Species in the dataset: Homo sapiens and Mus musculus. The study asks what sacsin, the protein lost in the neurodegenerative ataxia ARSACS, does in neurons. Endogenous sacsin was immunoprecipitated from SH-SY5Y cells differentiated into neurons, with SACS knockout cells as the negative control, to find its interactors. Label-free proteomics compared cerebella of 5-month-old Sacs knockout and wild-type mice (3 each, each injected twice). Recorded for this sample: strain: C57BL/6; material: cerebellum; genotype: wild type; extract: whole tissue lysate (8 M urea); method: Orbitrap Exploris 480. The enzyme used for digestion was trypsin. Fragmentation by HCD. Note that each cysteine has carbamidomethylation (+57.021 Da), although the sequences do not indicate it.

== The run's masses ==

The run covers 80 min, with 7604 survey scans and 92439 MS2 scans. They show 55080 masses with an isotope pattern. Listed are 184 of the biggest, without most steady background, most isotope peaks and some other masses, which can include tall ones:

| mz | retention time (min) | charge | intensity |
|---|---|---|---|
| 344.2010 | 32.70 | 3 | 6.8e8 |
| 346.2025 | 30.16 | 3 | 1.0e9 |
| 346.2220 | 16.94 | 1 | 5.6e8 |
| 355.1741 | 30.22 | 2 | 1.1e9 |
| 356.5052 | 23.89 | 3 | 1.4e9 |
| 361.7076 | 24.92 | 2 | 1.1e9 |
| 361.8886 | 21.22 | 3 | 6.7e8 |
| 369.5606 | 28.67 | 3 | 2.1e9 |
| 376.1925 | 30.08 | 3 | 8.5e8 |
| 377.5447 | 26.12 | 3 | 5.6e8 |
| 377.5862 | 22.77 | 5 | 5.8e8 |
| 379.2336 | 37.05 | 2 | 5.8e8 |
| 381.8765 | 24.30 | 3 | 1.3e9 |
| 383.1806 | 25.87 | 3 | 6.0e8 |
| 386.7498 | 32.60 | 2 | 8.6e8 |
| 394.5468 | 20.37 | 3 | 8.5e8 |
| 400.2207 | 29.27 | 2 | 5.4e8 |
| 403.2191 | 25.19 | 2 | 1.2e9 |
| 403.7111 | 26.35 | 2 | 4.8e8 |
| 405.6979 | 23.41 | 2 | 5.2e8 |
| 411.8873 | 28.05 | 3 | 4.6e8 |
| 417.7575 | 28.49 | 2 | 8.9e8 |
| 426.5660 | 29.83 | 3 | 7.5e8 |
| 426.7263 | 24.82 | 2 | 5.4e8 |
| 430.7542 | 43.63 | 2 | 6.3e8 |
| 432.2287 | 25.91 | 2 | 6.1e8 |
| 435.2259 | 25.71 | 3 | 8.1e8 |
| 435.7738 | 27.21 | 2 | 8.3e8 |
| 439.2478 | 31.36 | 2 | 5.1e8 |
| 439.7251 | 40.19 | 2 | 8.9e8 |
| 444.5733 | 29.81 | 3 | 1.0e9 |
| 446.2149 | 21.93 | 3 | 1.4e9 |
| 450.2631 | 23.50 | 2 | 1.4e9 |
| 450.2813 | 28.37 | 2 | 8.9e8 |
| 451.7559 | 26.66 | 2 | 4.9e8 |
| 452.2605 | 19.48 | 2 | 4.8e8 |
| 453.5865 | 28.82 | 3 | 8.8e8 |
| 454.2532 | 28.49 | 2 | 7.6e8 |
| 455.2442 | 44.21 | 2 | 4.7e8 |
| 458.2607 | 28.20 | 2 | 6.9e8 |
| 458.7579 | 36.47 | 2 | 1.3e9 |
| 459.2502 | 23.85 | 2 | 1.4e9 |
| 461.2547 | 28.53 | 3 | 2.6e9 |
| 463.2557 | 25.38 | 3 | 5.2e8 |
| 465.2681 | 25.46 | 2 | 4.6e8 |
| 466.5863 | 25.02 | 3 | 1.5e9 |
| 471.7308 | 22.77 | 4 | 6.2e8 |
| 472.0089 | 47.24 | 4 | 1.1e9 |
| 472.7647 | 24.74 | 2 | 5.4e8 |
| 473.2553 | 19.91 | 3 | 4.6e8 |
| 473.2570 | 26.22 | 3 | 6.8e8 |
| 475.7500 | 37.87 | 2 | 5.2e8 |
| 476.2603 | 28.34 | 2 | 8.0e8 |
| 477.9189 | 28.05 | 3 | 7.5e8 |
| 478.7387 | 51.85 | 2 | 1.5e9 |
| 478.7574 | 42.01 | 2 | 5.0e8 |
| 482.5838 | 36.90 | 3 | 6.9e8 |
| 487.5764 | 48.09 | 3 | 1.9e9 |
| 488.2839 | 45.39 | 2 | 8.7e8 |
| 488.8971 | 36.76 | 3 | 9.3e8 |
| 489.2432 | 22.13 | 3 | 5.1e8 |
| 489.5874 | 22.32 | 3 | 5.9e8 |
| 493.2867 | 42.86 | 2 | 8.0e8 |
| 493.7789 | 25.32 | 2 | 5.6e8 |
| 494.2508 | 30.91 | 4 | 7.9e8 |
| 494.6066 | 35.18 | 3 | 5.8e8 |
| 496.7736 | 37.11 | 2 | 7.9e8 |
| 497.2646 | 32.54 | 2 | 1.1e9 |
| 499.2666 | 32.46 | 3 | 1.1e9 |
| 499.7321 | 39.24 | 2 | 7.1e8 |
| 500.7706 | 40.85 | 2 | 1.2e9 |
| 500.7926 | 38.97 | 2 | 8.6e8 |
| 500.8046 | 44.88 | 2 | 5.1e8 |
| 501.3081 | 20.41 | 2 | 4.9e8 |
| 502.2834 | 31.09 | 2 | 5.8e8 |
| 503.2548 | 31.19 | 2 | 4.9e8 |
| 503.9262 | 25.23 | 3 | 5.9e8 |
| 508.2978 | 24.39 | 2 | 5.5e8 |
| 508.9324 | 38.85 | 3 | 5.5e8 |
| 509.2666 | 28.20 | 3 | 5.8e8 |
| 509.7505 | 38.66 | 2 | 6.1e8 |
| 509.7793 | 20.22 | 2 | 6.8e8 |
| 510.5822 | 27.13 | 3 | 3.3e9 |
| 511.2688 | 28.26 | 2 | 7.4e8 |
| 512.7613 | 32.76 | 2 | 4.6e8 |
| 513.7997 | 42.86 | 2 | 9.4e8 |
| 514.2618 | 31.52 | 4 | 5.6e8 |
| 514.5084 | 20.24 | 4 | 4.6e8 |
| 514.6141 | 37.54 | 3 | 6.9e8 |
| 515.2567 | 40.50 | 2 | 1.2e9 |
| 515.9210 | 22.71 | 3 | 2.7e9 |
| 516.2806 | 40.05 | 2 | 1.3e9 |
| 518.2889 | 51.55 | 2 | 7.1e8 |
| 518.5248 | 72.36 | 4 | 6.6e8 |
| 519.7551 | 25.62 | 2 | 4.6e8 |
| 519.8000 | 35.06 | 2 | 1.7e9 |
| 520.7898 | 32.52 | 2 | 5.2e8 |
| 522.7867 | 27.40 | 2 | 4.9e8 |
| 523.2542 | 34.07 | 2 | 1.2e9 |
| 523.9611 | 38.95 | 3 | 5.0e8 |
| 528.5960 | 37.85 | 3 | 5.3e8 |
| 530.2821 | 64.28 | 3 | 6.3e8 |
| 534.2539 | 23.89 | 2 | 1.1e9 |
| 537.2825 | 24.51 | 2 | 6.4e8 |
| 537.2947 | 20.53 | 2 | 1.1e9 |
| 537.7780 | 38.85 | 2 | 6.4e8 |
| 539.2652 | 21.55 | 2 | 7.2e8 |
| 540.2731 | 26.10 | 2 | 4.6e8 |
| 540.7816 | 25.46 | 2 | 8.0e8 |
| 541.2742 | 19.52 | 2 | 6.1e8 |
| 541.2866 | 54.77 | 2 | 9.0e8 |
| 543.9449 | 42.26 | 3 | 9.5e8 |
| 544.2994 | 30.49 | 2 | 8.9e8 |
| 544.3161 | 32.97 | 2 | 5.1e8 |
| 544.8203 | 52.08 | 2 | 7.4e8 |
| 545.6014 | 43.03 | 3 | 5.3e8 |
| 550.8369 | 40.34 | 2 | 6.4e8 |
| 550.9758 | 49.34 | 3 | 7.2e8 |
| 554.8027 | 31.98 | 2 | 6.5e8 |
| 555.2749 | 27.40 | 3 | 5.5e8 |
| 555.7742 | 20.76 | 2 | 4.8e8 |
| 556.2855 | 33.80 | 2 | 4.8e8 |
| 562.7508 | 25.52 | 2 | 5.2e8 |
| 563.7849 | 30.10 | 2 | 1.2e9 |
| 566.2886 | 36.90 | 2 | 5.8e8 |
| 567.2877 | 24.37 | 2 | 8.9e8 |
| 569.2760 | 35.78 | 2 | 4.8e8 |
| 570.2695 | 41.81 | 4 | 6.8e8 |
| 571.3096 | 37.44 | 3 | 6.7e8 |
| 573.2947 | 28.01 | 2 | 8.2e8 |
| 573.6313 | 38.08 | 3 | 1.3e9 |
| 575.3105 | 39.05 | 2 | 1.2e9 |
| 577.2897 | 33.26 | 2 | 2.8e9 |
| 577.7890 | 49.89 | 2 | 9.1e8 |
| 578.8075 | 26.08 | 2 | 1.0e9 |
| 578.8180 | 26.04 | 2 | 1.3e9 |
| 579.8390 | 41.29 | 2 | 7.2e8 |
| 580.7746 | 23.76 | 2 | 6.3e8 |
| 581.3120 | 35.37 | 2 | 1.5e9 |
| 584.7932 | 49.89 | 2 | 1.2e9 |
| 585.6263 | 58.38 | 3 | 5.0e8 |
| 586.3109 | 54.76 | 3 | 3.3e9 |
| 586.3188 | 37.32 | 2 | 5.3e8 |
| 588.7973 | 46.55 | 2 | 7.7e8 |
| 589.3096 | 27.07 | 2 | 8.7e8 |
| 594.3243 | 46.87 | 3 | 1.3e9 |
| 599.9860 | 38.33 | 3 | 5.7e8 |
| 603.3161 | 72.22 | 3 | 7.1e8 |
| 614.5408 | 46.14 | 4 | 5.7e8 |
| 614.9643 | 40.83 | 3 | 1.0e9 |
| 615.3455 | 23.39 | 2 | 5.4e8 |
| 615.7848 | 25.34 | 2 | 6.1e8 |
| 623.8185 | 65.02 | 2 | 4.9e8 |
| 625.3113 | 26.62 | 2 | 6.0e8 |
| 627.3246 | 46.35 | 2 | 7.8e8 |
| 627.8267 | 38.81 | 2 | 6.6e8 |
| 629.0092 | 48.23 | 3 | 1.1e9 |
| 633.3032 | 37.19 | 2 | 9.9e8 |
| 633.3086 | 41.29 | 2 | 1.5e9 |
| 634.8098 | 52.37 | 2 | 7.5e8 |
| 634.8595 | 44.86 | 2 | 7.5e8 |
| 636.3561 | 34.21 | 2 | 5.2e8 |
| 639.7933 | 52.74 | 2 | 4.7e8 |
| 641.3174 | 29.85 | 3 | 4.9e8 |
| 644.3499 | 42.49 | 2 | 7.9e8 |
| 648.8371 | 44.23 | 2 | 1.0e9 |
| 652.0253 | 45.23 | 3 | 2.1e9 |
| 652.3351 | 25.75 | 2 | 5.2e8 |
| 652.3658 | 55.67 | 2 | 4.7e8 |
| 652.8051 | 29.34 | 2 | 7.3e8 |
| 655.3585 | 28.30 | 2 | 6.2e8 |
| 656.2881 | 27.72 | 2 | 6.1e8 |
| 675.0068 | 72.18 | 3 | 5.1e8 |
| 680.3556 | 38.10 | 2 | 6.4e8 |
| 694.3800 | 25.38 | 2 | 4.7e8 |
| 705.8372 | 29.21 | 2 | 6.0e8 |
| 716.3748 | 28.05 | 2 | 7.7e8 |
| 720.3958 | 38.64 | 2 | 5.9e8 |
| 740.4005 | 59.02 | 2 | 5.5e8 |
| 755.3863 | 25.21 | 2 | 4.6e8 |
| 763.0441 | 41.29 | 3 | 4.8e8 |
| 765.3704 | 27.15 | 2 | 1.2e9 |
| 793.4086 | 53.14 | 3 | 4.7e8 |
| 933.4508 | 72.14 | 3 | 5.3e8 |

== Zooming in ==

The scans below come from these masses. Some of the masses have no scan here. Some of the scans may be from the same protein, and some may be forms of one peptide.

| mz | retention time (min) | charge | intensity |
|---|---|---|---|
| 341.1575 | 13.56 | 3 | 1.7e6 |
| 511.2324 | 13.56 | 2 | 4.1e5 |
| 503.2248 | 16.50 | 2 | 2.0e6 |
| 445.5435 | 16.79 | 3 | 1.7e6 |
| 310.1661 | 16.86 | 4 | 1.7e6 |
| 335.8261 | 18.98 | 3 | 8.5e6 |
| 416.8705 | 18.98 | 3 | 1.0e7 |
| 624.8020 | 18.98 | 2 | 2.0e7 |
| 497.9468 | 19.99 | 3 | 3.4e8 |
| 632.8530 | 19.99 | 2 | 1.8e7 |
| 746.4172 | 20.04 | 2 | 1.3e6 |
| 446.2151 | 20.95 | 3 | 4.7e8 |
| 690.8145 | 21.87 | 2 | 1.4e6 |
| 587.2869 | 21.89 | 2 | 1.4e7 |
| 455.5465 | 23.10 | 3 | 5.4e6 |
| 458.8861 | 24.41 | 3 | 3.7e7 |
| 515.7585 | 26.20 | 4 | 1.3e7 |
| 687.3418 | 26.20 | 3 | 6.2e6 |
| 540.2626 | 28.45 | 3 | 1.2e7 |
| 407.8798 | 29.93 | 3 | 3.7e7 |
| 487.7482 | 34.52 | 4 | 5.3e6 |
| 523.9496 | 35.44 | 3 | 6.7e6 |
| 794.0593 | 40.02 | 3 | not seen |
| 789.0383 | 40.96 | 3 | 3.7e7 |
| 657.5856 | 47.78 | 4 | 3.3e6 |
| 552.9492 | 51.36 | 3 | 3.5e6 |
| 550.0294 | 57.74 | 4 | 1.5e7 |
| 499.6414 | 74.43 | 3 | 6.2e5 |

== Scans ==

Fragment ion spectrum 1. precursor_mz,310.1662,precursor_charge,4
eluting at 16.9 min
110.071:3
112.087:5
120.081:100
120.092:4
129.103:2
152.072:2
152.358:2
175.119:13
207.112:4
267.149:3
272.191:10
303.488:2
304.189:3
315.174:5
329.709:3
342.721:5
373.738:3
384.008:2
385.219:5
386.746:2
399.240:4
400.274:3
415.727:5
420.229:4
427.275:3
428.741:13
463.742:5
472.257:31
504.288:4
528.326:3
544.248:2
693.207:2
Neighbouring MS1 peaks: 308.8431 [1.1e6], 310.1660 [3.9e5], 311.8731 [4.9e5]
Top candidate: FFSGDRGAPKR (0.99)
Interpreted peaks: 120.08 (imm(F)), 472.26 (y9++), 175.12 (y1), 428.74 (y8++), 463.74 (y9-NH3++), 315.17 (y9+++), 112.09 (imm(R-NH3)), 342.72 (y6++), 420.23 (y8-NH3++), 267.15 (a2), 528.33 (y5)

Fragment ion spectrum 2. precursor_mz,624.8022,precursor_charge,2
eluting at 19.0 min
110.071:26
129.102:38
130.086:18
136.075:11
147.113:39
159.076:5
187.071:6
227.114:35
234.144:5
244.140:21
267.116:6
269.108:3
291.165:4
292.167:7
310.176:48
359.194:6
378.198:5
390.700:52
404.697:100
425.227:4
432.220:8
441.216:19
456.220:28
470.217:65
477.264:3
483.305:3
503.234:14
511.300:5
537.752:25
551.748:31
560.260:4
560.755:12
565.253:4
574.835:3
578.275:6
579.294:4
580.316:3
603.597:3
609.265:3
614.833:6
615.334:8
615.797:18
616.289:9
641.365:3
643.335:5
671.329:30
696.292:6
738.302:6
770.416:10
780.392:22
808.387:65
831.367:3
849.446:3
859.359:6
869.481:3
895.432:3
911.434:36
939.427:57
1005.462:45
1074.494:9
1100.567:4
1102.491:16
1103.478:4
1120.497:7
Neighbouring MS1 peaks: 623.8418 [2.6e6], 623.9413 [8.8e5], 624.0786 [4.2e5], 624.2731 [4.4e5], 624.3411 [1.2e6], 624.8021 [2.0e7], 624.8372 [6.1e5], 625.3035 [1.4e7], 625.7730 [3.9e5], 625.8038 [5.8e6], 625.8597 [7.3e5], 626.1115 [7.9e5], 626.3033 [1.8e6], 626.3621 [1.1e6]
Top candidate: SRPGLCHMYK (0.99)
Interpreted peaks: 404.70 (b7++), 808.39 (b7), 470.22 (b8++), 939.43 (b8), 310.18 (y2), 1005.46 (y8), 147.11 (y1), 129.10 (y1-H2O), 911.43 (a8), 227.11 (b2-NH3), 551.75 (b9++), 671.33 (b6), 110.07 (imm(H)), 780.39 (a7), 244.14 (b2), 441.22 (y3), 615.80 (p-H2O++), 130.09 (y1-NH3), 1102.49 (b9), 503.23 (y8++), 136.08 (imm(Y)), 1074.49 (a9), 616.29 (p-NH3++), 292.17 (y2-H2O), 578.28 (y4), 696.29 (int PGLCHM), 738.30 (y5), 643.34 (a6), 511.30 (b5), 565.25 (int PGLCH), 560.26 (y4-H2O), 269.11 (int HM), 483.31 (a5)

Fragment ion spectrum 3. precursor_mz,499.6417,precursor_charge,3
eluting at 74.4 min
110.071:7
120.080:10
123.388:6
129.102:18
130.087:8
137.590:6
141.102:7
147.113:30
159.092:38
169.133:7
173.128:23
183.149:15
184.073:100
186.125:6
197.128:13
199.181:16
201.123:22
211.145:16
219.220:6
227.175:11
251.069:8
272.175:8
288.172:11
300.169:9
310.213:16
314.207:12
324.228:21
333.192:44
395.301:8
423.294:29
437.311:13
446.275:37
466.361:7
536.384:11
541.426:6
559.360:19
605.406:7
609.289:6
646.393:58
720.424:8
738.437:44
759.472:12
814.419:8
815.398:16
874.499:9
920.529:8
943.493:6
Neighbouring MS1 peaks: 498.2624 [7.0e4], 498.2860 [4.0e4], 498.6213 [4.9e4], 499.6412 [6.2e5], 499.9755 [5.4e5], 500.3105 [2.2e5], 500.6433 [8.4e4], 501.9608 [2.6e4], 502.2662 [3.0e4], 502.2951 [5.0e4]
Top candidate: VPLLLSDLSLLWK (0.99)
Interpreted peaks: 646.39 (y5), 333.19 (y2), 738.44 (b7), 159.09 (imm(W)), 446.28 (y3), 147.11 (y1), 423.29 (b4), 173.13 (int LS-CO), 201.12 (int LS), 324.23 (int PLL), 559.36 (y4), 129.10 (y1-H2O), 199.18 (int LL-CO), 310.21 (b3), 211.15 (int PL), 183.15 (int PL-CO), 197.13 (b2), 437.31 (int PLLL), 314.21 (int LLS), 759.47 (y6), 227.18 (int LL), 536.38 (b5), 300.17 (int LW), 874.50 (y7), 130.09 (y1-NH3), 395.30 (a4), 272.18 (int LW-CO), 720.42 (b7-H2O), 169.13 (a2), 605.41 (b6-H2O)

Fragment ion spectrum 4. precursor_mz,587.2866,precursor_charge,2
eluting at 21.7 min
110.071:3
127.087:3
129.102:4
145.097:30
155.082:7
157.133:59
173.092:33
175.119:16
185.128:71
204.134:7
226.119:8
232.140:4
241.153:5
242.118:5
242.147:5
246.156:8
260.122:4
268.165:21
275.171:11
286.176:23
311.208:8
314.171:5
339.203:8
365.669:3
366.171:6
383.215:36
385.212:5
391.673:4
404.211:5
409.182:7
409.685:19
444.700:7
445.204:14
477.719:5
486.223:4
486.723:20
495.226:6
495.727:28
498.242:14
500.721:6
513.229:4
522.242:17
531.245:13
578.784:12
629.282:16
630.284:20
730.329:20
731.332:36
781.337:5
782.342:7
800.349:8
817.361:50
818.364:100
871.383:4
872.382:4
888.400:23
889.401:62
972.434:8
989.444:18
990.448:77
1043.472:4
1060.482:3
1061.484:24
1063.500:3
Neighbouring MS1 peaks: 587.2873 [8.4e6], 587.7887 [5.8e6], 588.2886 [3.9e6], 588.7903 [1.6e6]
Top candidate: LATASTMDHAR (0.99)
Interpreted peaks: 185.13 (b2), 157.13 (a2), 817.36 (y7), 383.22 (y3), 173.09 (int AT), 145.10 (int AT-CO), 286.18 (b3), 888.40 (y8), 268.17 (b3-H2O), 730.33 (y6), 989.44 (y9), 175.12 (y1), 629.28 (y5), 498.24 (y4), 339.20 (b4-H2O), 246.16 (y2), 409.18 (y7++), 155.08 (int AT-H2O), 444.70 (y8++), 495.23 (y9++), 486.22 (y9-H2O++), 260.12 (int TAS), 1060.48 (y10), 110.07 (imm(H)), 365.67 (y6++)

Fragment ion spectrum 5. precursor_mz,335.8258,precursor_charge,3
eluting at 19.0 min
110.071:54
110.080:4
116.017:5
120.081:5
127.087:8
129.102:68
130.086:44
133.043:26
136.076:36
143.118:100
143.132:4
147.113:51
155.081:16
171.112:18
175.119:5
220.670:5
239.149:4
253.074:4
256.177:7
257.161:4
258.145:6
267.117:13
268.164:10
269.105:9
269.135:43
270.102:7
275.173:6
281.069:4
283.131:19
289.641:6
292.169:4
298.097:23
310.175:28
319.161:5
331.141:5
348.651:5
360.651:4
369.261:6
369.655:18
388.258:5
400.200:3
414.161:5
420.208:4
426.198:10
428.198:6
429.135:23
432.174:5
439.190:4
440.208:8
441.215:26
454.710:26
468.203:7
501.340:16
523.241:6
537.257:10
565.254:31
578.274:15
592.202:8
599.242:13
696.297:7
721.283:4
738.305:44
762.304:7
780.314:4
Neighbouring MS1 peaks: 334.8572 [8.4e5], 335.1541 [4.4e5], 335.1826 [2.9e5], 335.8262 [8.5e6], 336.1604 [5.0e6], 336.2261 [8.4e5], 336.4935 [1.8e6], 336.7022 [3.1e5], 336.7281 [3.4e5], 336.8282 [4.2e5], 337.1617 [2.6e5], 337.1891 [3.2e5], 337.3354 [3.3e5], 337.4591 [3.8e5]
Compared with scan 2, this peptide measures about 243.13 Da lighter. The peaks in common include scan 2's y1, y2, y3, y4 and y5. Moved by the same mass, divided by the ion's charge: that scan's b5 to 268.16 (b3 here), b6 to 428.20 (b4 here), b7 to 565.25 (b5 here), b7++ to 283.13 (b5++ here), b8 to 696.30 (b6 here).
Top candidate: PGLCHMYK (0.99)
Interpreted peaks: 143.12 (int GL-CO), 129.10 (y1-H2O), 110.07 (imm(H)), 147.11 (y1), 738.31 (y5), 130.09 (y1-NH3), 136.08 (imm(Y)), 565.25 (b5), 310.18 (y2), 133.04 (imm(C(cam))), 454.71 (y7++), 441.22 (y3), 429.14 (int CHM), 298.10 (int CH), 283.13 (b5++), 171.11 (int GL), 369.66 (y5++), 155.08 (b2), 578.27 (y4), 537.26 (a5), 268.16 (b3), 426.20 (y6++), 269.11 (int HM), 127.09 (a2), 592.20 (int CHMY), 468.20 (int GLCH), 696.30 (b6), 270.10 (int CH-CO), 428.20 (b4), 289.64 (y4++), 348.65 (b6++), 331.14 (int GLC), 721.28 (y5-NH3), 400.20 (a4)

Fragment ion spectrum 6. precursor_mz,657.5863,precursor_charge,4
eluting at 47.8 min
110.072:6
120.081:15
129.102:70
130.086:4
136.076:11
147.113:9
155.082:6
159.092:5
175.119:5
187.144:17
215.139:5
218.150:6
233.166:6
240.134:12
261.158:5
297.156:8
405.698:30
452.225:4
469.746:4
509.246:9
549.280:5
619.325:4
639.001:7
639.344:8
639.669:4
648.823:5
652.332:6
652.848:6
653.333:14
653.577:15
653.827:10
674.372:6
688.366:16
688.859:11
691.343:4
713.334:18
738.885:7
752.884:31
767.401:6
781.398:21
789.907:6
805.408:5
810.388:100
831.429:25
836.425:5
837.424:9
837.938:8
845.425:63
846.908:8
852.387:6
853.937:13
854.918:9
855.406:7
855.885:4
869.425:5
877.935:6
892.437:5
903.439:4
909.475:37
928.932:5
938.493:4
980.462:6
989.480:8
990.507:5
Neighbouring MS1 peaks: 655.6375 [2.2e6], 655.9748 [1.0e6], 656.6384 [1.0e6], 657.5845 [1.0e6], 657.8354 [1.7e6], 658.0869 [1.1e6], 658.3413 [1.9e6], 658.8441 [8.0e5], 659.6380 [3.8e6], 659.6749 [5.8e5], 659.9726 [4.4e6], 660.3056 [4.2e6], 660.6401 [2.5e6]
Top candidate: GRGLSLSRFSWGAEGQKPGFGYGGR (0.90)
Interpreted peaks: 810.39 (y8), 845.43 (b16++), 909.48 (b17++), 752.88 (b14++), 405.70 (y8++), 781.40 (b15++), 713.33 (y7), 688.37 (b13++), 120.08 (imm(F)), 653.33 (p-NH3++++), 136.08 (imm(Y)), 509.25 (y5), 639.00 (b18+++), 155.08 (int PG), 652.85 (b12++), 175.12 (y1), 159.09 (imm(W)), 836.43 (b16-H2O++), 805.41 (y23+++), 938.49 (y9), 469.75 (y9++), 452.23 (y4)

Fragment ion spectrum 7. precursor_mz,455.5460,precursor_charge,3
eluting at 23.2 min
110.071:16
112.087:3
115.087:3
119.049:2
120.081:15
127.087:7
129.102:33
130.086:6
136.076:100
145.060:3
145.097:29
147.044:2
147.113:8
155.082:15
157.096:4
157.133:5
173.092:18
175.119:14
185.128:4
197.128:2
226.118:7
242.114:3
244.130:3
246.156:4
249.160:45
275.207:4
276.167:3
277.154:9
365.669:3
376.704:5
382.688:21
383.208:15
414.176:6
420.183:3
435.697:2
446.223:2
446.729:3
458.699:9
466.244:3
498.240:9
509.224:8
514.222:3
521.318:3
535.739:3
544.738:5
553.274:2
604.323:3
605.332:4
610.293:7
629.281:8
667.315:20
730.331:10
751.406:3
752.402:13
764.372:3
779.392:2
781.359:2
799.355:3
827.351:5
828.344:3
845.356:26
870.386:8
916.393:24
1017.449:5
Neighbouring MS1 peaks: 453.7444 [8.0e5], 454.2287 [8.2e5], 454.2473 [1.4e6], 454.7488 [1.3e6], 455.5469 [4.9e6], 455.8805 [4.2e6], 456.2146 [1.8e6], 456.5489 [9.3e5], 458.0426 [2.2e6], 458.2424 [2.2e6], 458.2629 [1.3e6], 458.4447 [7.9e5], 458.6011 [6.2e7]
Against scan 4, this peptide measures about 191.06 Da heavier. Recurring here: that scan's y1, y2, y4, y5, y6 and y6++.
Top candidate: YLATAS(fo)TMDHAR (0.90)
Interpreted peaks: 136.08 (imm(Y)), 249.16 (a2), 145.10 (int AT-CO), 845.36 (y7), 916.39 (y8), 173.09 (int AT), 110.07 (imm(H)), 155.08 (int AT-H2O), 175.12 (y1), 730.33 (y6), 498.24 (y4), 277.15 (b2), 458.70 (y8++), 509.22 (y9++), 629.28 (y5), 226.12 (int ATA-H2O), 414.18 (y7-H2O++), 1017.45 (y9), 827.35 (y7-H2O), 157.13 (int LA-CO), 544.74 (y10++), 185.13 (int LA), 246.16 (y2), 365.67 (y6++), 112.09 (imm(R-NH3)), 244.13 (int ATA), 535.74 (y10-H2O++)

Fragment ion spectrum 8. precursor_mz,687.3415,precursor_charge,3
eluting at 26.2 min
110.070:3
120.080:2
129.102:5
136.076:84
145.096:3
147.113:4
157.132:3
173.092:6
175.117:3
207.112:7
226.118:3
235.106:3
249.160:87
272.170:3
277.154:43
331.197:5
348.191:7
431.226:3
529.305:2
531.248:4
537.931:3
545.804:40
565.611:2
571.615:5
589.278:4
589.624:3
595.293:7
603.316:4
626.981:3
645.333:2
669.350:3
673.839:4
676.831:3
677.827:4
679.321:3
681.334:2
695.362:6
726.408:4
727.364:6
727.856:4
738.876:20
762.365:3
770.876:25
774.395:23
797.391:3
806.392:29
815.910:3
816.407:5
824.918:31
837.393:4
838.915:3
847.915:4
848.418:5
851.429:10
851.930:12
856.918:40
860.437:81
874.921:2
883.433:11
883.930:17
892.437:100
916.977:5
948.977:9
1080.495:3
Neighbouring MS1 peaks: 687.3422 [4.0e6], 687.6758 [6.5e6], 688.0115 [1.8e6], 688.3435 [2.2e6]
Relative to scan 7, the neutral mass is about 695.39 Da heavier. The peaks in common include scan 7's b2 and y1. Moved by the same mass, divided by the ion's charge: that scan's y8++ to 806.39 (y14++ here), y9++ to 856.92 (y15++ here), y10++ to 892.44 (y16++ here).
Top candidate: YLATASTM(ox)DHARHGFLPR (0.99)
Interpreted peaks: 892.44 (y16++), 249.16 (a2), 136.08 (imm(Y)), 860.44 (y16-CH4SO++), 277.15 (b2), 856.92 (y15++), 545.80 (y9++), 824.92 (y15-CH4SO++), 806.39 (y14++), 770.88 (y13++), 774.40 (y14-CH4SO++), 738.88 (y13-CH4SO++), 883.93 (y16-NH3++), 883.43 (y16-H2O++), 948.98 (y17++), 595.29 (y16+++), 348.19 (b3), 173.09 (int AT), 695.36 (y12-CH4SO++), 727.36 (y12++), 916.98 (y17-CH4SO++), 571.62 (y15+++), 848.42 (y15-H2O++ M+1), 603.32 (y10++), 726.41 (y6), 847.92 (y15-H2O++), 110.07 (imm(H)), 175.12 (y1), 145.10 (int AT-CO), 431.23 (b4-H2O), 272.17 (y2), 797.39 (y14-H2O++), 676.83 (y11++), 762.37 (y13-NH3++), 681.33 (p-H2O+++), 120.08 (imm(F))

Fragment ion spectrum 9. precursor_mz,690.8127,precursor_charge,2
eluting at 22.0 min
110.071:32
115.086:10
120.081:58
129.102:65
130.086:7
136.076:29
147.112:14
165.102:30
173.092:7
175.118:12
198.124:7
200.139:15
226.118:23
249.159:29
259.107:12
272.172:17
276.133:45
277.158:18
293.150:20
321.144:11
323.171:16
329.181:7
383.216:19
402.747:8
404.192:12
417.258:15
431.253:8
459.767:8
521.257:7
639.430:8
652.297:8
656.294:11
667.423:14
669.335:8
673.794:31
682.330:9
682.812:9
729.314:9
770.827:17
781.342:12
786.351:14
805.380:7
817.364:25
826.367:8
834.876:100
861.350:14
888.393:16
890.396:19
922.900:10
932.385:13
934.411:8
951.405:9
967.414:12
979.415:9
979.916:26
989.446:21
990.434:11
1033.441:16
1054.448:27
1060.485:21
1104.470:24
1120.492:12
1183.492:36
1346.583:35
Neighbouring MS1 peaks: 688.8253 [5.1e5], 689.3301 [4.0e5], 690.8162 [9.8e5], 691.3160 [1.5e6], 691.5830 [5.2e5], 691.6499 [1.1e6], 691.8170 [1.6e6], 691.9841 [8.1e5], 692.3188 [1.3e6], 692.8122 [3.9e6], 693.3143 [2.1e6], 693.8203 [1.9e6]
Against scan 7, the neutral mass is about 15.99 Da heavier. Recurring here: scan 7's y1. Shifted by that mass: scan 7's y7 to 861.35, y8 to 932.39, y9 to 1033.44.
Top candidate: YLATAS(fo)TM(ox)DHAR (0.55); or YLATAST(fo)M(ox)DHAR (0.20)
These differ only in where the modification sits.
Interpreted peaks for the first candidate: 110.07 (imm(H)), 249.16 (a2), 136.08 (imm(Y)), 1104.47 (y10), 383.22 (y3), 1033.44 (y9), 861.35 (y7), 932.39 (y8), 175.12 (y1), 934.41 (b9-CH4SO)

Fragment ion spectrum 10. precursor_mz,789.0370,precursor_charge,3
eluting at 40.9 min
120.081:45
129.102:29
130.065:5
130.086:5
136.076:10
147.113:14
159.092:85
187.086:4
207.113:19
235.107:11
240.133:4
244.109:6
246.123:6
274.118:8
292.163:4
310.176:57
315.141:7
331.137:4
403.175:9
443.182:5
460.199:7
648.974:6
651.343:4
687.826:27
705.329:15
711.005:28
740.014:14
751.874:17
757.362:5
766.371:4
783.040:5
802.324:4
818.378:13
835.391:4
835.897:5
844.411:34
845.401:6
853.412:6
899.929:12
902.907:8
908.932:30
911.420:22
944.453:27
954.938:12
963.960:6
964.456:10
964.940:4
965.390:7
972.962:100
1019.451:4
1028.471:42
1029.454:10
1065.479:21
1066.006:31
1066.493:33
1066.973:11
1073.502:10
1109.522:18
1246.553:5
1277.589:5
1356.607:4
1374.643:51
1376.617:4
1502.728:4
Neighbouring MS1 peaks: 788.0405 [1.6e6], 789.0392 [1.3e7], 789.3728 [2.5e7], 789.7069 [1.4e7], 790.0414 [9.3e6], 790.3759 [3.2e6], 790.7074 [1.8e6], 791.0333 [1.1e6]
Top candidate: FSWGAEGQKPGFGYGGRASDYK (0.99)
Interpreted peaks: 972.96 (y19++), 159.09 (imm(W)), 310.18 (y2), 1374.64 (y13), 120.08 (imm(F)), 1028.47 (b20++), 844.41 (y16++), 1066.01 (y20++), 908.93 (y17++), 129.10 (y1-H2O), 711.01 (y20+++), 944.45 (y18++), 687.83 (y13++), 207.11 (a2), 1109.52 (y21++), 751.87 (y14++), 740.01 (y21+++), 147.11 (y1), 899.93 (y17-H2O++), 235.11 (b2), 964.46 (y19-NH3++), 136.08 (imm(Y)), 1073.50 (y10), 403.18 (b3-H2O), 274.12 (int SW), 460.20 (b4-H2O), 963.96 (y19-H2O++), 853.41 (y8), 246.12 (int SW-CO), 244.11 (int WG), 648.97 (y19+++), 130.09 (y1-NH3), 1277.59 (y12), 835.90 (y16-NH3++), 783.04 (p-H2O+++), 292.16 (y2-H2O), 1502.73 (y14)

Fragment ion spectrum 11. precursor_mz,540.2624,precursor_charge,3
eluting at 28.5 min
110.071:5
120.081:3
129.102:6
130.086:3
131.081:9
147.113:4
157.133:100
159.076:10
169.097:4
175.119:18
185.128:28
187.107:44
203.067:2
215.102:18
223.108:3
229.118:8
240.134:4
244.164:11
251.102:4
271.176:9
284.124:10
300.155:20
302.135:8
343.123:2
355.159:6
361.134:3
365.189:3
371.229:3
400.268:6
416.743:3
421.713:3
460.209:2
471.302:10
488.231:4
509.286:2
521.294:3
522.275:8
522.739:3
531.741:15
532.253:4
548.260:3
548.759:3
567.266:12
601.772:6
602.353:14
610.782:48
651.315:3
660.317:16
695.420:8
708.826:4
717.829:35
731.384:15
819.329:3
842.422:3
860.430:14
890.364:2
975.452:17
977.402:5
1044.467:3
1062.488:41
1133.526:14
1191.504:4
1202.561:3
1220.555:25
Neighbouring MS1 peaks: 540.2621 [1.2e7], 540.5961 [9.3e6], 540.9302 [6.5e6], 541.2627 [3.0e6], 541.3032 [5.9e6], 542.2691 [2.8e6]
Top candidate: ALDVSASDEEMARPK (0.99)
Interpreted peaks: 157.13 (a2), 610.78 (y11++), 187.11 (int VS), 1062.49 (y9), 717.83 (y13++), 185.13 (b2), 1220.56 (y11), 300.16 (b3), 215.10 (int DV), 975.45 (y8), 660.32 (y12++), 731.38 (y6), 531.74 (y9++), 860.43 (y7), 1133.53 (y10), 567.27 (y10++), 244.16 (y2), 471.30 (y4), 284.12 (int DVS-H2O), 159.08 (int SA), 131.08 (int SA-CO), 302.14 (int DVS), 229.12 (int LD), 400.27 (y3), 601.77 (y11-H2O++), 129.10 (y1-H2O), 147.11 (y1), 708.83 (y13-H2O++), 488.23 (y8++), 169.10 (int VS-H2O), 361.13 (int SASD), 421.71 (y7-H2O++), 842.42 (y7-H2O), 1044.47 (y9-H2O), 651.32 (y12-H2O++), 130.09 (y1-NH3), 522.74 (y9-H2O++), 203.07 (int SD)

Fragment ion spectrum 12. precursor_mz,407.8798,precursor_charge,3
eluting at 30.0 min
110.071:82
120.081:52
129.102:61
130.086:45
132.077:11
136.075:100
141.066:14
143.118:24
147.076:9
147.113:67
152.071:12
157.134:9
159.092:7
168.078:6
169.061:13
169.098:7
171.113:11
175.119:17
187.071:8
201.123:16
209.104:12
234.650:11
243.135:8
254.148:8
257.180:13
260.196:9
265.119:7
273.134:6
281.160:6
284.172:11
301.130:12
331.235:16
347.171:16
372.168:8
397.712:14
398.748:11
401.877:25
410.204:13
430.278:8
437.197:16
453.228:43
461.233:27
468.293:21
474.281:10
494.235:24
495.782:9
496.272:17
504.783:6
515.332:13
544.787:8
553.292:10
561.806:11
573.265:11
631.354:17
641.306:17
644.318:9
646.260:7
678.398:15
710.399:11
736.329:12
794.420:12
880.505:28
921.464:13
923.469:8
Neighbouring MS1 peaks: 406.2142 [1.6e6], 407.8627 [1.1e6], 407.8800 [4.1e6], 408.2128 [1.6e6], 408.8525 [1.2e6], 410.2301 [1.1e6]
Top candidate: QGLEYYHALK (0.99)
Interpreted peaks: 136.08 (imm(Y)), 110.07 (imm(H)), 147.11 (y1), 129.10 (y1-H2O), 130.09 (y1-NH3), 453.23 (y7-H2O++), 401.88 (p-H2O+++), 143.12 (int GL-CO), 468.29 (y4), 631.35 (y5), 331.24 (y3), 437.20 (b7-H2O++), 397.71 (y6++), 410.20 (b4-H2O), 169.06 (b2-NH3), 794.42 (y6), 301.13 (int YH), 736.33 (b6-H2O), 209.10 (int HA), 234.65 (y4++), 171.11 (int GL), 573.27 (b5-H2O), 260.20 (y2), 243.14 (int LE), 372.17 (int YHA), 923.47 (y7), 273.13 (int YH-CO), 168.08 (b2-H2O), 281.16 (b3-H2O)

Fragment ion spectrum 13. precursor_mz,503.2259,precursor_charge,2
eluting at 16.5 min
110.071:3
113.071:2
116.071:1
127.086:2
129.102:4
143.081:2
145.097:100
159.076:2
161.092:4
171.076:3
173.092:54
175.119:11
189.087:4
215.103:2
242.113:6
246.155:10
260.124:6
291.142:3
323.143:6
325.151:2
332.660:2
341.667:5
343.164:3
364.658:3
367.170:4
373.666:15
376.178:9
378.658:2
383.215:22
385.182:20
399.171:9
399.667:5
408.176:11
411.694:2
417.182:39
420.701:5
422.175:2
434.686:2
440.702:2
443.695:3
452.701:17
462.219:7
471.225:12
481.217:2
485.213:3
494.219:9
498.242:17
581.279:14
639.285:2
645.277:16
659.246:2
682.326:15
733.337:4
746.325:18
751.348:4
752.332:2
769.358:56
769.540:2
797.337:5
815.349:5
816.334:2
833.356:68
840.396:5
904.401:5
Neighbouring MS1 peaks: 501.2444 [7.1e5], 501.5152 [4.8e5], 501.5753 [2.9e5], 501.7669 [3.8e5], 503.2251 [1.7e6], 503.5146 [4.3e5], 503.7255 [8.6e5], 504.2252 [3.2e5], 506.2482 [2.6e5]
Against scan 4, the neutral mass is about 168.12 Da lighter. The peaks in common include scan 4's y1, y2, y3 and y4.
Top candidate: TASTM(ox)DHAR (0.99)
Interpreted peaks: 145.10 (a2), 833.36 (y7), 769.36 (y7-CH4SO), 173.09 (b2), 417.18 (y7++), 383.22 (y3), 385.18 (y7-CH4SO++), 746.33 (y6), 498.24 (y4), 452.70 (y8++), 645.28 (y5), 682.33 (y6-CH4SO), 373.67 (y6++), 581.28 (y5-CH4SO), 471.23 (p-CH4SO++), 175.12 (y1), 408.18 (y7-H2O++), 246.16 (y2), 494.22 (p-H2O++), 323.14 (y5++), 242.11 (b3-H2O), 260.12 (b3), 840.40 (y8-CH4SO), 904.40 (y8), 420.70 (y8-CH4SO++), 341.67 (y6-CH4SO++), 815.35 (y7-H2O), 189.09 (int ST), 161.09 (int ST-CO), 443.70 (y8-H2O++), 171.08 (int ST-H2O), 364.66 (y6-H2O++), 343.16 (b4-H2O), 291.14 (y5-CH4SO++), 110.07 (imm(H)), 816.33 (y7-NH3), 481.22 (y4-NH3), 159.08 (int AS)

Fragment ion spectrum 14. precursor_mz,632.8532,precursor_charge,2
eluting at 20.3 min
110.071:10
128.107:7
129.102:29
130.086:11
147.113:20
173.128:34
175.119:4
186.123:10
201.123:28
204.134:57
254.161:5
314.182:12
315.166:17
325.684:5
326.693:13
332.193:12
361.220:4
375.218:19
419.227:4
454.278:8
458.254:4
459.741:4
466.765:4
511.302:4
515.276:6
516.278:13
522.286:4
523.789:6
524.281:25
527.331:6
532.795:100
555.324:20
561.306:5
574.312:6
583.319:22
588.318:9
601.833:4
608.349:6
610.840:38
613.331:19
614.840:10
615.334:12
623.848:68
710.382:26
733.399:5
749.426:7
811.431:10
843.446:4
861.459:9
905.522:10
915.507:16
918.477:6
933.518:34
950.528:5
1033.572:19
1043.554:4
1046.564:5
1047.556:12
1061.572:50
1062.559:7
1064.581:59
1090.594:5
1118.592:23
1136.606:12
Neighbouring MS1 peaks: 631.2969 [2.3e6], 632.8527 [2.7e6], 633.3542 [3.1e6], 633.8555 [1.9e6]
Top candidate: VTPRTPPPSQGK (0.99)
Interpreted peaks: 532.80 (y10++), 623.85 (p-H2O++), 1064.58 (y10), 204.13 (y2), 1061.57 (b10), 173.13 (a2), 933.52 (b9), 129.10 (y1-H2O), 201.12 (b2), 710.38 (y7), 524.28 (y10-NH3++), 1118.59 (b11), 583.32 (y11++), 147.11 (y1), 555.32 (b5), 613.33 (y6), 1033.57 (a10), 375.22 (b7++), 315.17 (y3-NH3), 915.51 (b9-H2O), 516.28 (y5), 326.69 (b6++), 332.19 (y3), 1047.56 (y10-NH3), 314.18 (y3-H2O), 130.09 (y1-NH3), 186.12 (y2-H2O), 811.43 (y8), 905.52 (a9), 454.28 (b4), 749.43 (b7), 574.31 (y11-H2O++), 523.79 (y10-H2O++), 527.33 (a5), 1090.59 (a11), 1046.56 (y10-H2O), 254.16 (int PR), 522.29 (b10-H2O++), 1043.55 (b10-H2O), 458.25 (b9-H2O++), 419.23 (y4)

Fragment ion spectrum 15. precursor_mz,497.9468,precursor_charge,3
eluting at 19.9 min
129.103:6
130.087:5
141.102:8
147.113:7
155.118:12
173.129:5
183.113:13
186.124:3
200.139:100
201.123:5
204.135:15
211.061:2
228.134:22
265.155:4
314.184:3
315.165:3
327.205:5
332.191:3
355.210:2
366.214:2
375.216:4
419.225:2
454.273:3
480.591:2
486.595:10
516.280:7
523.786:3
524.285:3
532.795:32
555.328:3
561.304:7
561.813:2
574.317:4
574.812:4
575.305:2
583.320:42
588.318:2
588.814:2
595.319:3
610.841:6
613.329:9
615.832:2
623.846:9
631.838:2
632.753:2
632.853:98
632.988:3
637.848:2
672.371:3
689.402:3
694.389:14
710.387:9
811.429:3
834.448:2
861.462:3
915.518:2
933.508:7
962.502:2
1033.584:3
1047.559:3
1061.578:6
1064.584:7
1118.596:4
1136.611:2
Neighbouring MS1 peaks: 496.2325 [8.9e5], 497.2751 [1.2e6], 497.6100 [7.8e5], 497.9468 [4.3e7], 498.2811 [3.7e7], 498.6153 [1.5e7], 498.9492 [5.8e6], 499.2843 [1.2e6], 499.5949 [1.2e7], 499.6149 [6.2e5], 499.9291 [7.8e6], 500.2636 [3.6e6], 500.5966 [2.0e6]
Relative to scan 14, this peptide measures about 227.13 Da heavier. The two peak together, so the shorter may have broken off the longer in the ion source. The peaks in common include that scan's y4, y5, y6, y7, y8, y10, y10++ and y11++.
Top candidate: NIVTPRTPPPSQGK (0.99)
Interpreted peaks: 200.14 (a2), 632.85 (y12++), 583.32 (y11++), 532.80 (y10++), 228.13 (b2), 204.14 (y2), 183.11 (int VT-H2O), 623.85 (y12-H2O++), 710.39 (y7), 613.33 (y6), 516.28 (y5), 1064.58 (y10), 147.11 (y1), 129.10 (y1-H2O), 173.13 (int VT-CO), 201.12 (int VT), 327.21 (b3), 130.09 (y1-NH3), 574.81 (y11-NH3++), 574.32 (y11-H2O++), 332.19 (y3), 315.17 (y3-NH3), 524.29 (y10-NH3++), 186.12 (y2-H2O), 811.43 (y8), 523.79 (y10-H2O++), 689.40 (y13++), 595.32 (y6-H2O), 314.18 (y3-H2O), 1047.56 (y10-NH3), 355.21 (int TPR), 419.23 (y4)

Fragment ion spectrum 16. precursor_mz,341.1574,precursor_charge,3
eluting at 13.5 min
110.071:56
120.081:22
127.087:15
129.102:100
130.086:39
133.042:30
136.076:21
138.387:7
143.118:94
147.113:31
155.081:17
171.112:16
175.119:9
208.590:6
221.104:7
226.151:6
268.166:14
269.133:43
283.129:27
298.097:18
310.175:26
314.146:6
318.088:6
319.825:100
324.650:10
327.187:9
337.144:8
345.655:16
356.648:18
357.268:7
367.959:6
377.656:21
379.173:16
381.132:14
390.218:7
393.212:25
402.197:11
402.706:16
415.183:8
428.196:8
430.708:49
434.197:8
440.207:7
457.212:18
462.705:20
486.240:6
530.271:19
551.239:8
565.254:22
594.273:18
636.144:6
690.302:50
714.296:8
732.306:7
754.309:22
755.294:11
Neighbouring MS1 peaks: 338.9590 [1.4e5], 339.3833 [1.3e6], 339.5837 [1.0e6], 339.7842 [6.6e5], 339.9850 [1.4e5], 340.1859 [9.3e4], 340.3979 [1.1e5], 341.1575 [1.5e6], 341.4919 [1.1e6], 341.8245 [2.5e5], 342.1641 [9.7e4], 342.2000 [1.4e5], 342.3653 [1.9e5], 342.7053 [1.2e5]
Relative to scan 5, this peptide measures about 15.99 Da heavier. Shared peaks include scan 5's b2, b3, b4, b5, b5++, y1 and y2. Shifted by that mass, divided by the ion's charge: that scan's b6++ to 356.65, y3 to 457.21, y4 to 594.27, y5 to 754.31, y5++ to 377.66.
Top candidate: PGLCHM(ox)YK (0.99)
Interpreted peaks: 129.10 (y1-H2O), 319.83 (p-CH4SO+++), 110.07 (imm(H)), 690.30 (y5-CH4SO), 430.71 (y7-CH4SO++), 130.09 (y1-NH3), 147.11 (y1), 133.04 (imm(C(cam))), 283.13 (b5++), 310.18 (y2), 393.21 (y3-CH4SO), 565.25 (b5), 754.31 (y5), 377.66 (y5++), 136.08 (imm(Y)), 462.71 (y7++), 530.27 (y4-CH4SO), 457.21 (y3), 594.27 (y4), 356.65 (b6++), 155.08 (b2), 345.66 (y5-CH4SO++), 127.09 (a2), 268.17 (b3), 402.20 (y6-CH4SO++), 428.20 (b4), 434.20 (y6++)

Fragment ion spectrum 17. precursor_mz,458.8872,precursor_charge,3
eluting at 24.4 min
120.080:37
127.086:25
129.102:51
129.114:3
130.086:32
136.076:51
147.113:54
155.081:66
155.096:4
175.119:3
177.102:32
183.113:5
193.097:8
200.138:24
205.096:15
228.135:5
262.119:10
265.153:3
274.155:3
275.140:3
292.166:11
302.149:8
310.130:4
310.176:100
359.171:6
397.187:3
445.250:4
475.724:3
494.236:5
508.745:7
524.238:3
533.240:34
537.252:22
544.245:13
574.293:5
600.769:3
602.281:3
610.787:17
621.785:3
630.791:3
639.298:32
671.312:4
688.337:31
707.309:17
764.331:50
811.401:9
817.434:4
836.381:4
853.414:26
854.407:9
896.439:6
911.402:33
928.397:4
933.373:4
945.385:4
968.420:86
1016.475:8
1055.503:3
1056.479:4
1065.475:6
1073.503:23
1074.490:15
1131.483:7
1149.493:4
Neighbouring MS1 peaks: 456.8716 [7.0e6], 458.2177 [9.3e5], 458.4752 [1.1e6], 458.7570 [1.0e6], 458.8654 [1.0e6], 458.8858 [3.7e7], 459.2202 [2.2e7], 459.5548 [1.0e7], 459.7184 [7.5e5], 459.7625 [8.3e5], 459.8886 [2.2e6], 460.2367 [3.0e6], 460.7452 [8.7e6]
Compared with scan 10, the neutral mass is about 990.45 Da lighter. Shared peaks include scan 10's y1, y2, y8 and y10. Shifted by that mass, divided by the ion's charge: that scan's b20++ to 533.24 (b11++ here).
Top candidate: PGFGYGGRASDYK (0.99)
Interpreted peaks: 310.18 (y2), 155.08 (b2), 147.11 (y1), 136.08 (imm(Y)), 129.10 (y1-H2O), 120.08 (imm(F)), 533.24 (b11++), 177.10 (int GF-CO), 639.30 (y12++), 130.09 (y1-NH3), 853.41 (y8), 127.09 (a2), 1073.50 (y10), 537.25 (y10++), 610.79 (y11++), 205.10 (int GF), 292.17 (y2-H2O), 262.12 (int GFG), 1016.48 (y9), 302.15 (b3), 508.75 (y9++), 1065.48 (b11), 359.17 (b4), 836.38 (y8-NH3), 1056.48 (y10-NH3), 129.11 (imm(R)), 274.16 (a3), 524.24 (b11-H2O++), 630.79 (y12-NH3++), 475.72 (b10++)

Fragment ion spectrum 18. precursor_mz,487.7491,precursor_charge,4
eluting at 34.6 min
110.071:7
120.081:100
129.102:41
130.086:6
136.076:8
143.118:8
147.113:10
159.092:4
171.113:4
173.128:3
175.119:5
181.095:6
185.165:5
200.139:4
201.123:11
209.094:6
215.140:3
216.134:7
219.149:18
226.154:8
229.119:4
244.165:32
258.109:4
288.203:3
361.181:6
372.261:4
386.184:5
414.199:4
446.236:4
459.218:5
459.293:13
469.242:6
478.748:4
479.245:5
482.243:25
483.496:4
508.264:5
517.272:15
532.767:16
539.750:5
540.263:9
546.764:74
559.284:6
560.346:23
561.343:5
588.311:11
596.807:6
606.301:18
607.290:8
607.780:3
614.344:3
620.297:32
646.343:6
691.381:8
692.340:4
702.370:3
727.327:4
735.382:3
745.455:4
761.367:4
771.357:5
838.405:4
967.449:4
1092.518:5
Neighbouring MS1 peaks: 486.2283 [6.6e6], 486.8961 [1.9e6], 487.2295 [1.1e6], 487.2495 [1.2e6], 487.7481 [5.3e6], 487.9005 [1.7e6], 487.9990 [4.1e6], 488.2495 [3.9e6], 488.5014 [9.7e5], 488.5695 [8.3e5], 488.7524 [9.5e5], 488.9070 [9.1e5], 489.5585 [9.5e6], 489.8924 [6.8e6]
Top candidate: EPLSHRFNEFMTSKPK (0.90)
Interpreted peaks: 120.08 (imm(F)), 546.76 (b9-H2O++), 129.10 (y1-H2O), 244.17 (y2), 620.30 (b10-H2O++), 482.24 (b8-H2O++), 560.35 (y5), 459.29 (y4), 201.12 (int LS), 147.11 (y1), 691.38 (y6), 226.15 (y2-H2O), 110.07 (imm(H)), 216.13 (int SK), 130.09 (y1-NH3), 361.18 (y9+++), 209.09 (b2-H2O), 1092.52 (b9-H2O), 483.50 (p-NH3++++), 372.26 (y3), 173.13 (int LS-CO), 702.37 (b6-H2O)

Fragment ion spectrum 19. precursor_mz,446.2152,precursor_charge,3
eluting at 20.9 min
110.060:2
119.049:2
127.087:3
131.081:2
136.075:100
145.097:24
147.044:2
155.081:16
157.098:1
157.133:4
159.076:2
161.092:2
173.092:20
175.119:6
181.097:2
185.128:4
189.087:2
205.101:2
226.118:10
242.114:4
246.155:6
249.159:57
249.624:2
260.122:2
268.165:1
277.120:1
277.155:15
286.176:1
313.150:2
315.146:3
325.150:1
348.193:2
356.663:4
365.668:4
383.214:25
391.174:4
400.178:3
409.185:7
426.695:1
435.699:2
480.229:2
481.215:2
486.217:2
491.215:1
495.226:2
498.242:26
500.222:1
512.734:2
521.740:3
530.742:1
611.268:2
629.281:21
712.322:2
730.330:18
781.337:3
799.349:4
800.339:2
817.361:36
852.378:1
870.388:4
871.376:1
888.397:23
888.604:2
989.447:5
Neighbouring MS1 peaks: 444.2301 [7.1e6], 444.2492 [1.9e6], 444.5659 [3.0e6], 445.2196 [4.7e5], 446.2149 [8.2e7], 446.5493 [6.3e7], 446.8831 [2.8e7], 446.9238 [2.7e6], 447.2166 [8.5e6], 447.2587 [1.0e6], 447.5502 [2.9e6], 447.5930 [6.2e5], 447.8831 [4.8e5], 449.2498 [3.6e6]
Compared with scan 7, the neutral mass is about 27.99 Da lighter. Recurring here: scan 7's b2, y1, y2, y4, y5, y6 and y6++. Moved by the same mass, divided by the ion's charge: that scan's y7 to 817.36, y8 to 888.40, y9 to 989.45, y9++ to 495.23, y10++ to 530.74.
Top candidate: YLATASTMDHAR (0.99)
Interpreted peaks: 136.08 (imm(Y)), 249.16 (a2), 817.36 (y7), 498.24 (y4), 383.21 (y3), 145.10 (int AT-CO), 888.40 (y8), 629.28 (y5), 173.09 (int AT), 730.33 (y6), 155.08 (int AT-H2O), 277.16 (b2), 409.19 (y7++), 246.16 (y2), 175.12 (y1), 989.45 (y9), 799.35 (y7-H2O), 242.11 (int TAS-H2O), 356.66 (y6-H2O++), 157.13 (int LA-CO), 365.67 (y6++), 870.39 (y8-H2O), 185.13 (int LA), 400.18 (y7-H2O++), 521.74 (y10-H2O++), 315.15 (y5++), 495.23 (y9++), 249.62 (y4++), 131.08 (int AS-CO), 189.09 (int ST), 486.22 (y9-H2O++), 481.22 (y4-NH3), 712.32 (y6-H2O), 161.09 (int ST-CO), 435.70 (y8-H2O++), 159.08 (int AS), 260.12 (int TAS), 800.34 (y7-NH3), 480.23 (y4-H2O), 348.19 (b3), 611.27 (y5-H2O), 530.74 (y10++), 286.18 (int LAT), 268.17 (int LAT-H2O), 871.38 (y8-NH3)

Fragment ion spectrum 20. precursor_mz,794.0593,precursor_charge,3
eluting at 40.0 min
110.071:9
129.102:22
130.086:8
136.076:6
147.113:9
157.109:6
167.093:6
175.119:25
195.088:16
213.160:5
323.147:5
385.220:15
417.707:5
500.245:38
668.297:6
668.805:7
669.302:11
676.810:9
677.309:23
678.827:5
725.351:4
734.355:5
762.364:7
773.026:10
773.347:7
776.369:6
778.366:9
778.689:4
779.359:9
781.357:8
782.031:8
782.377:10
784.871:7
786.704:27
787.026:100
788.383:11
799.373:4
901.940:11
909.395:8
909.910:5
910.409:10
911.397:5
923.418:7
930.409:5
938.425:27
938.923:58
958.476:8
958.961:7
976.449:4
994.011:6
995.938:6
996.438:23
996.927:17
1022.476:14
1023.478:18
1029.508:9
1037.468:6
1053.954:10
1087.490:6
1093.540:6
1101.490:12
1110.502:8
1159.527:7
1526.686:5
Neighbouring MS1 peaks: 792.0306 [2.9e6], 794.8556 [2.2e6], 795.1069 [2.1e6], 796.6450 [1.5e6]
Top candidate: GHQAALGLMEDEQEQAQQLRK (0.90)
Interpreted peaks: 129.10 (y1-H2O), 195.09 (b2), 901.94 (y15++), 788.38 (p-NH3+++), 910.41 (b17-NH3++), 110.07 (imm(H)), 147.11 (y1), 1029.51 (y18++), 958.48 (y16++), 130.09 (y1-NH3), 994.01 (y17++), 1093.54 (y19++), 167.09 (a2), 323.15 (b3), 909.91 (b17-H2O++)

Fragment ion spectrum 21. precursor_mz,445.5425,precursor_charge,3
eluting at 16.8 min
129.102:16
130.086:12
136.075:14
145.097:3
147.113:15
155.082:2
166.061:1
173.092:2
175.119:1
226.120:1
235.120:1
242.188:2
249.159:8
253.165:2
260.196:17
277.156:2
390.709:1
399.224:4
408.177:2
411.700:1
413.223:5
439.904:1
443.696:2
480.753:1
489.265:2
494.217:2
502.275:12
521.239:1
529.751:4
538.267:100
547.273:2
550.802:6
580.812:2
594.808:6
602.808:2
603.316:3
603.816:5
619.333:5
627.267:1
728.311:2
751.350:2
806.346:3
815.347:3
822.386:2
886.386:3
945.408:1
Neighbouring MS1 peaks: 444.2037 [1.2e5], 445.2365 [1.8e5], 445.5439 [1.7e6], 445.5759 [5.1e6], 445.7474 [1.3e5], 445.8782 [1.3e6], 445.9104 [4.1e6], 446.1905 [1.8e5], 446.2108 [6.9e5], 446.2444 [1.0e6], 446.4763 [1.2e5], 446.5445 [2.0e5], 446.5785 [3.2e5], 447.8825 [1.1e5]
Against scan 19, the neutral mass is about 2.02 Da lighter. Recurring here: that scan's b2 and y1. Shifted by that mass, divided by the ion's charge: that scan's y5 to 627.27, y6 to 728.31, y7 to 815.35, y7++ to 408.18, y8 to 886.39.
Top candidate: YLATASTM(ox)D(-h2o)HAR (0.55); or YLATAST(-h2o)M(ox)DHAR (0.15)
These differ only in where the modification sits.
Interpreted peaks for the first candidate: 136.08 (imm(Y)), 249.16 (a2), 815.35 (y7), 886.39 (y8), 443.70 (y8++), 751.35 (y7-CH4SO), 822.39 (y8-CH4SO), 408.18 (y7++), 277.16 (b2), 494.22 (y9++), 728.31 (y6), 175.12 (y1), 627.27 (y5), 411.70 (y8-CH4SO++)

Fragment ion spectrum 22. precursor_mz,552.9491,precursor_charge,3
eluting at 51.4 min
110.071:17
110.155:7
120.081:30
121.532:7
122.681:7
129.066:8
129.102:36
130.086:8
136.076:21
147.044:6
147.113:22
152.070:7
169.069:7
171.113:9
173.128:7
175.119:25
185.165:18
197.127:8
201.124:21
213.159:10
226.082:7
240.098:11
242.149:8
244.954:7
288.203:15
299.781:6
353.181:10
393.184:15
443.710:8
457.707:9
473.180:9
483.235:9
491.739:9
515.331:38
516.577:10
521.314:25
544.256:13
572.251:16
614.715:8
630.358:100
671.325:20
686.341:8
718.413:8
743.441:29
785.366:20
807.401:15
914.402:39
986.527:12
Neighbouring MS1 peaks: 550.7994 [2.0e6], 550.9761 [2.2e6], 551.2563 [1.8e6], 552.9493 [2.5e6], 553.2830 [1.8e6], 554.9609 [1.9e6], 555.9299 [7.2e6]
Top candidate: M(ox)TSHVVNEIDNILR (0.99)
Interpreted peaks: 630.36 (y5), 914.40 (b8), 515.33 (y4), 743.44 (y6), 175.12 (y1), 785.37 (b7), 671.33 (b6), 110.07 (imm(H)), 572.25 (b5), 393.18 (b7++), 288.20 (y2), 544.26 (a5), 986.53 (y8), 457.71 (b8++), 473.18 (b4)

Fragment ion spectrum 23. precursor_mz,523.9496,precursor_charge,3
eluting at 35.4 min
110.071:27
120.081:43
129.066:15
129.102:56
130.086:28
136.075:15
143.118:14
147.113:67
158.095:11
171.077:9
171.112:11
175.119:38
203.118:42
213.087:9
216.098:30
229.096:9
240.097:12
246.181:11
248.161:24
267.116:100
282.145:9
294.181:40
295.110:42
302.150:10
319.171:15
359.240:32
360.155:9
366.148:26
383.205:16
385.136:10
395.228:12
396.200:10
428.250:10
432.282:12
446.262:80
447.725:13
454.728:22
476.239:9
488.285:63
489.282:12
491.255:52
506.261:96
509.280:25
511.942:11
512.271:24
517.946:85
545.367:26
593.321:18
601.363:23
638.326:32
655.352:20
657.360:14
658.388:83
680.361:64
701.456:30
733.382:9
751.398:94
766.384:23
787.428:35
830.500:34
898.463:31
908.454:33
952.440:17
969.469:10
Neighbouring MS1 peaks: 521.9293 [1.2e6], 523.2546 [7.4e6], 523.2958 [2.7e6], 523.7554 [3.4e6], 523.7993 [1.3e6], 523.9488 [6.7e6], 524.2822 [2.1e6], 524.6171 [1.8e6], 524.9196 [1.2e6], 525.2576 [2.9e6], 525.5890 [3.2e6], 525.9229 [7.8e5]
Top candidate: QQRLEQEGLEALR (0.99)
Interpreted peaks: 517.95 (p-H2O+++), 658.39 (y6), 488.29 (y4), 175.12 (y1), 787.43 (y7), 638.33 (b5-NH3), 359.24 (y3), 898.46 (y8-NH3), 509.28 (b4-NH3), 601.36 (y5), 766.38 (b6-NH3), 655.35 (b5), 952.44 (b8-NH3), 383.21 (b6-H2O++), 319.17 (b5-H2O++), 657.36 (y11++), 447.73 (b7-H2O++), 240.10 (b2-NH3), 158.10 (y1-NH3), 396.20 (b3-NH3), 969.47 (b8), 476.24 (b8-H2O++)
Probable second peptide in the scan: M(ox)FASFPTTK/2 at m/z 523.25, with 147.11 (y1), 248.16 (y2), 295.11 (b2), 366.15 (b3), 446.26 (y4), 680.36 (y6), 751.40 (y7)

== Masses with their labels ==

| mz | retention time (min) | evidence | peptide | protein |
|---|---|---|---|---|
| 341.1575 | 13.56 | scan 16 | PGLCHM(ox)YK | Mbp |
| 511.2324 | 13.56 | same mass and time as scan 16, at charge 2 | PGLCHM(ox)YK | Mbp |
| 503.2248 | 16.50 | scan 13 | TASTM(ox)DHAR | Mbp (or a close relative) |
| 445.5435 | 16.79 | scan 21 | YLATASTM(ox)D(-h2o)HAR (uncertain) | Mbp (or a close relative), if the peptide is right |
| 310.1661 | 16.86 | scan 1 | FFSGDRGAPKR | Mbp (or a close relative) |
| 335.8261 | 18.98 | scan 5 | PGLCHMYK | Mbp |
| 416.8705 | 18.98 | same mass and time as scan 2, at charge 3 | SRPGLCHMYK | Mbp |
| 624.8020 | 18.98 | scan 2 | SRPGLCHMYK | Mbp |
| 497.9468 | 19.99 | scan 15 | NIVTPRTPPPSQGK | Mbp (or a close relative) |
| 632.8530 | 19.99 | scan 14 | VTPRTPPPSQGK | Mbp (or a close relative) |
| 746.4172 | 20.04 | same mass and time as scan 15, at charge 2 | NIVTPRTPPPSQGK | Mbp (or a close relative) |
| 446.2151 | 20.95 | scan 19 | YLATASTMDHAR | Mbp (or a close relative) |
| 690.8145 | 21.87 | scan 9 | YLATAS(fo)TM(ox)DHAR (uncertain) | Mbp (or a close relative), if the peptide is right |
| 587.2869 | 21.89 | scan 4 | LATASTMDHAR | Mbp (or a close relative) |
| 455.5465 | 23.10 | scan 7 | YLATAS(fo)TMDHAR | Mbp (or a close relative) |
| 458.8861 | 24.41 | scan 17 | PGFGYGGRASDYK | Mbp (or a close relative) |
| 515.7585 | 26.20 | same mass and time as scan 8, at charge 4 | YLATASTM(ox)DHARHGFLPR | Mbp (or a close relative) |
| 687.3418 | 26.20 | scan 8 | YLATASTM(ox)DHARHGFLPR | Mbp (or a close relative) |
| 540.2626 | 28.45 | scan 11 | ALDVSASDEEMARPK | Apeh |
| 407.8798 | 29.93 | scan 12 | QGLEYYHALK | Apeh |
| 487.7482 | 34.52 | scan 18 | EPLSHRFNEFMTSKPK | Fnbp1 |
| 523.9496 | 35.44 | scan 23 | QQRLEQEGLEALR | Scrn2 |
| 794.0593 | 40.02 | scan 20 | GHQAALGLMEDEQEQAQQLRK | Scrn2 |
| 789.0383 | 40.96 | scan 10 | FSWGAEGQKPGFGYGGRASDYK | Mbp (or a close relative) |
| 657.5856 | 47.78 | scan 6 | GRGLSLSRFSWGAEGQKPGFGYGGR | Mbp (or a close relative) |
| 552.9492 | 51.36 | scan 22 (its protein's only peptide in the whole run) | M(ox)TSHVVNEIDNILR | Kcnab1 (rests on one peptide) |
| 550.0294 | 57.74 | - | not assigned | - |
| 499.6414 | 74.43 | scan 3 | VPLLLSDLSLLWK | Trappc8 |

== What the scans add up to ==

- Scans 1, 2, 4, 5, 6, 7, 8, 10, 13, 14, 15, 16, 17 and 19: 12 peptides of Isoform 4 of Myelin basic protein (Mbp, P04370-4). These scans cover residues 13-30, 43-53, 74-83 and 116-159 of its 195 residues. 10 of the peptides could also come from a close relative. Scans 9 and 21 may belong here too.
- Scans 11 and 12: 2 peptides of Acylamino-acid-releasing enzyme (Apeh, Q8R146). These scans cover residues 181-195 and 682-691 of its 732 residues.
- Scans 20 and 23: 2 peptides of Secernin-2 (Scrn2, Q8VCA8). These scans cover residues 361-381 and 383-395 of its 425 residues.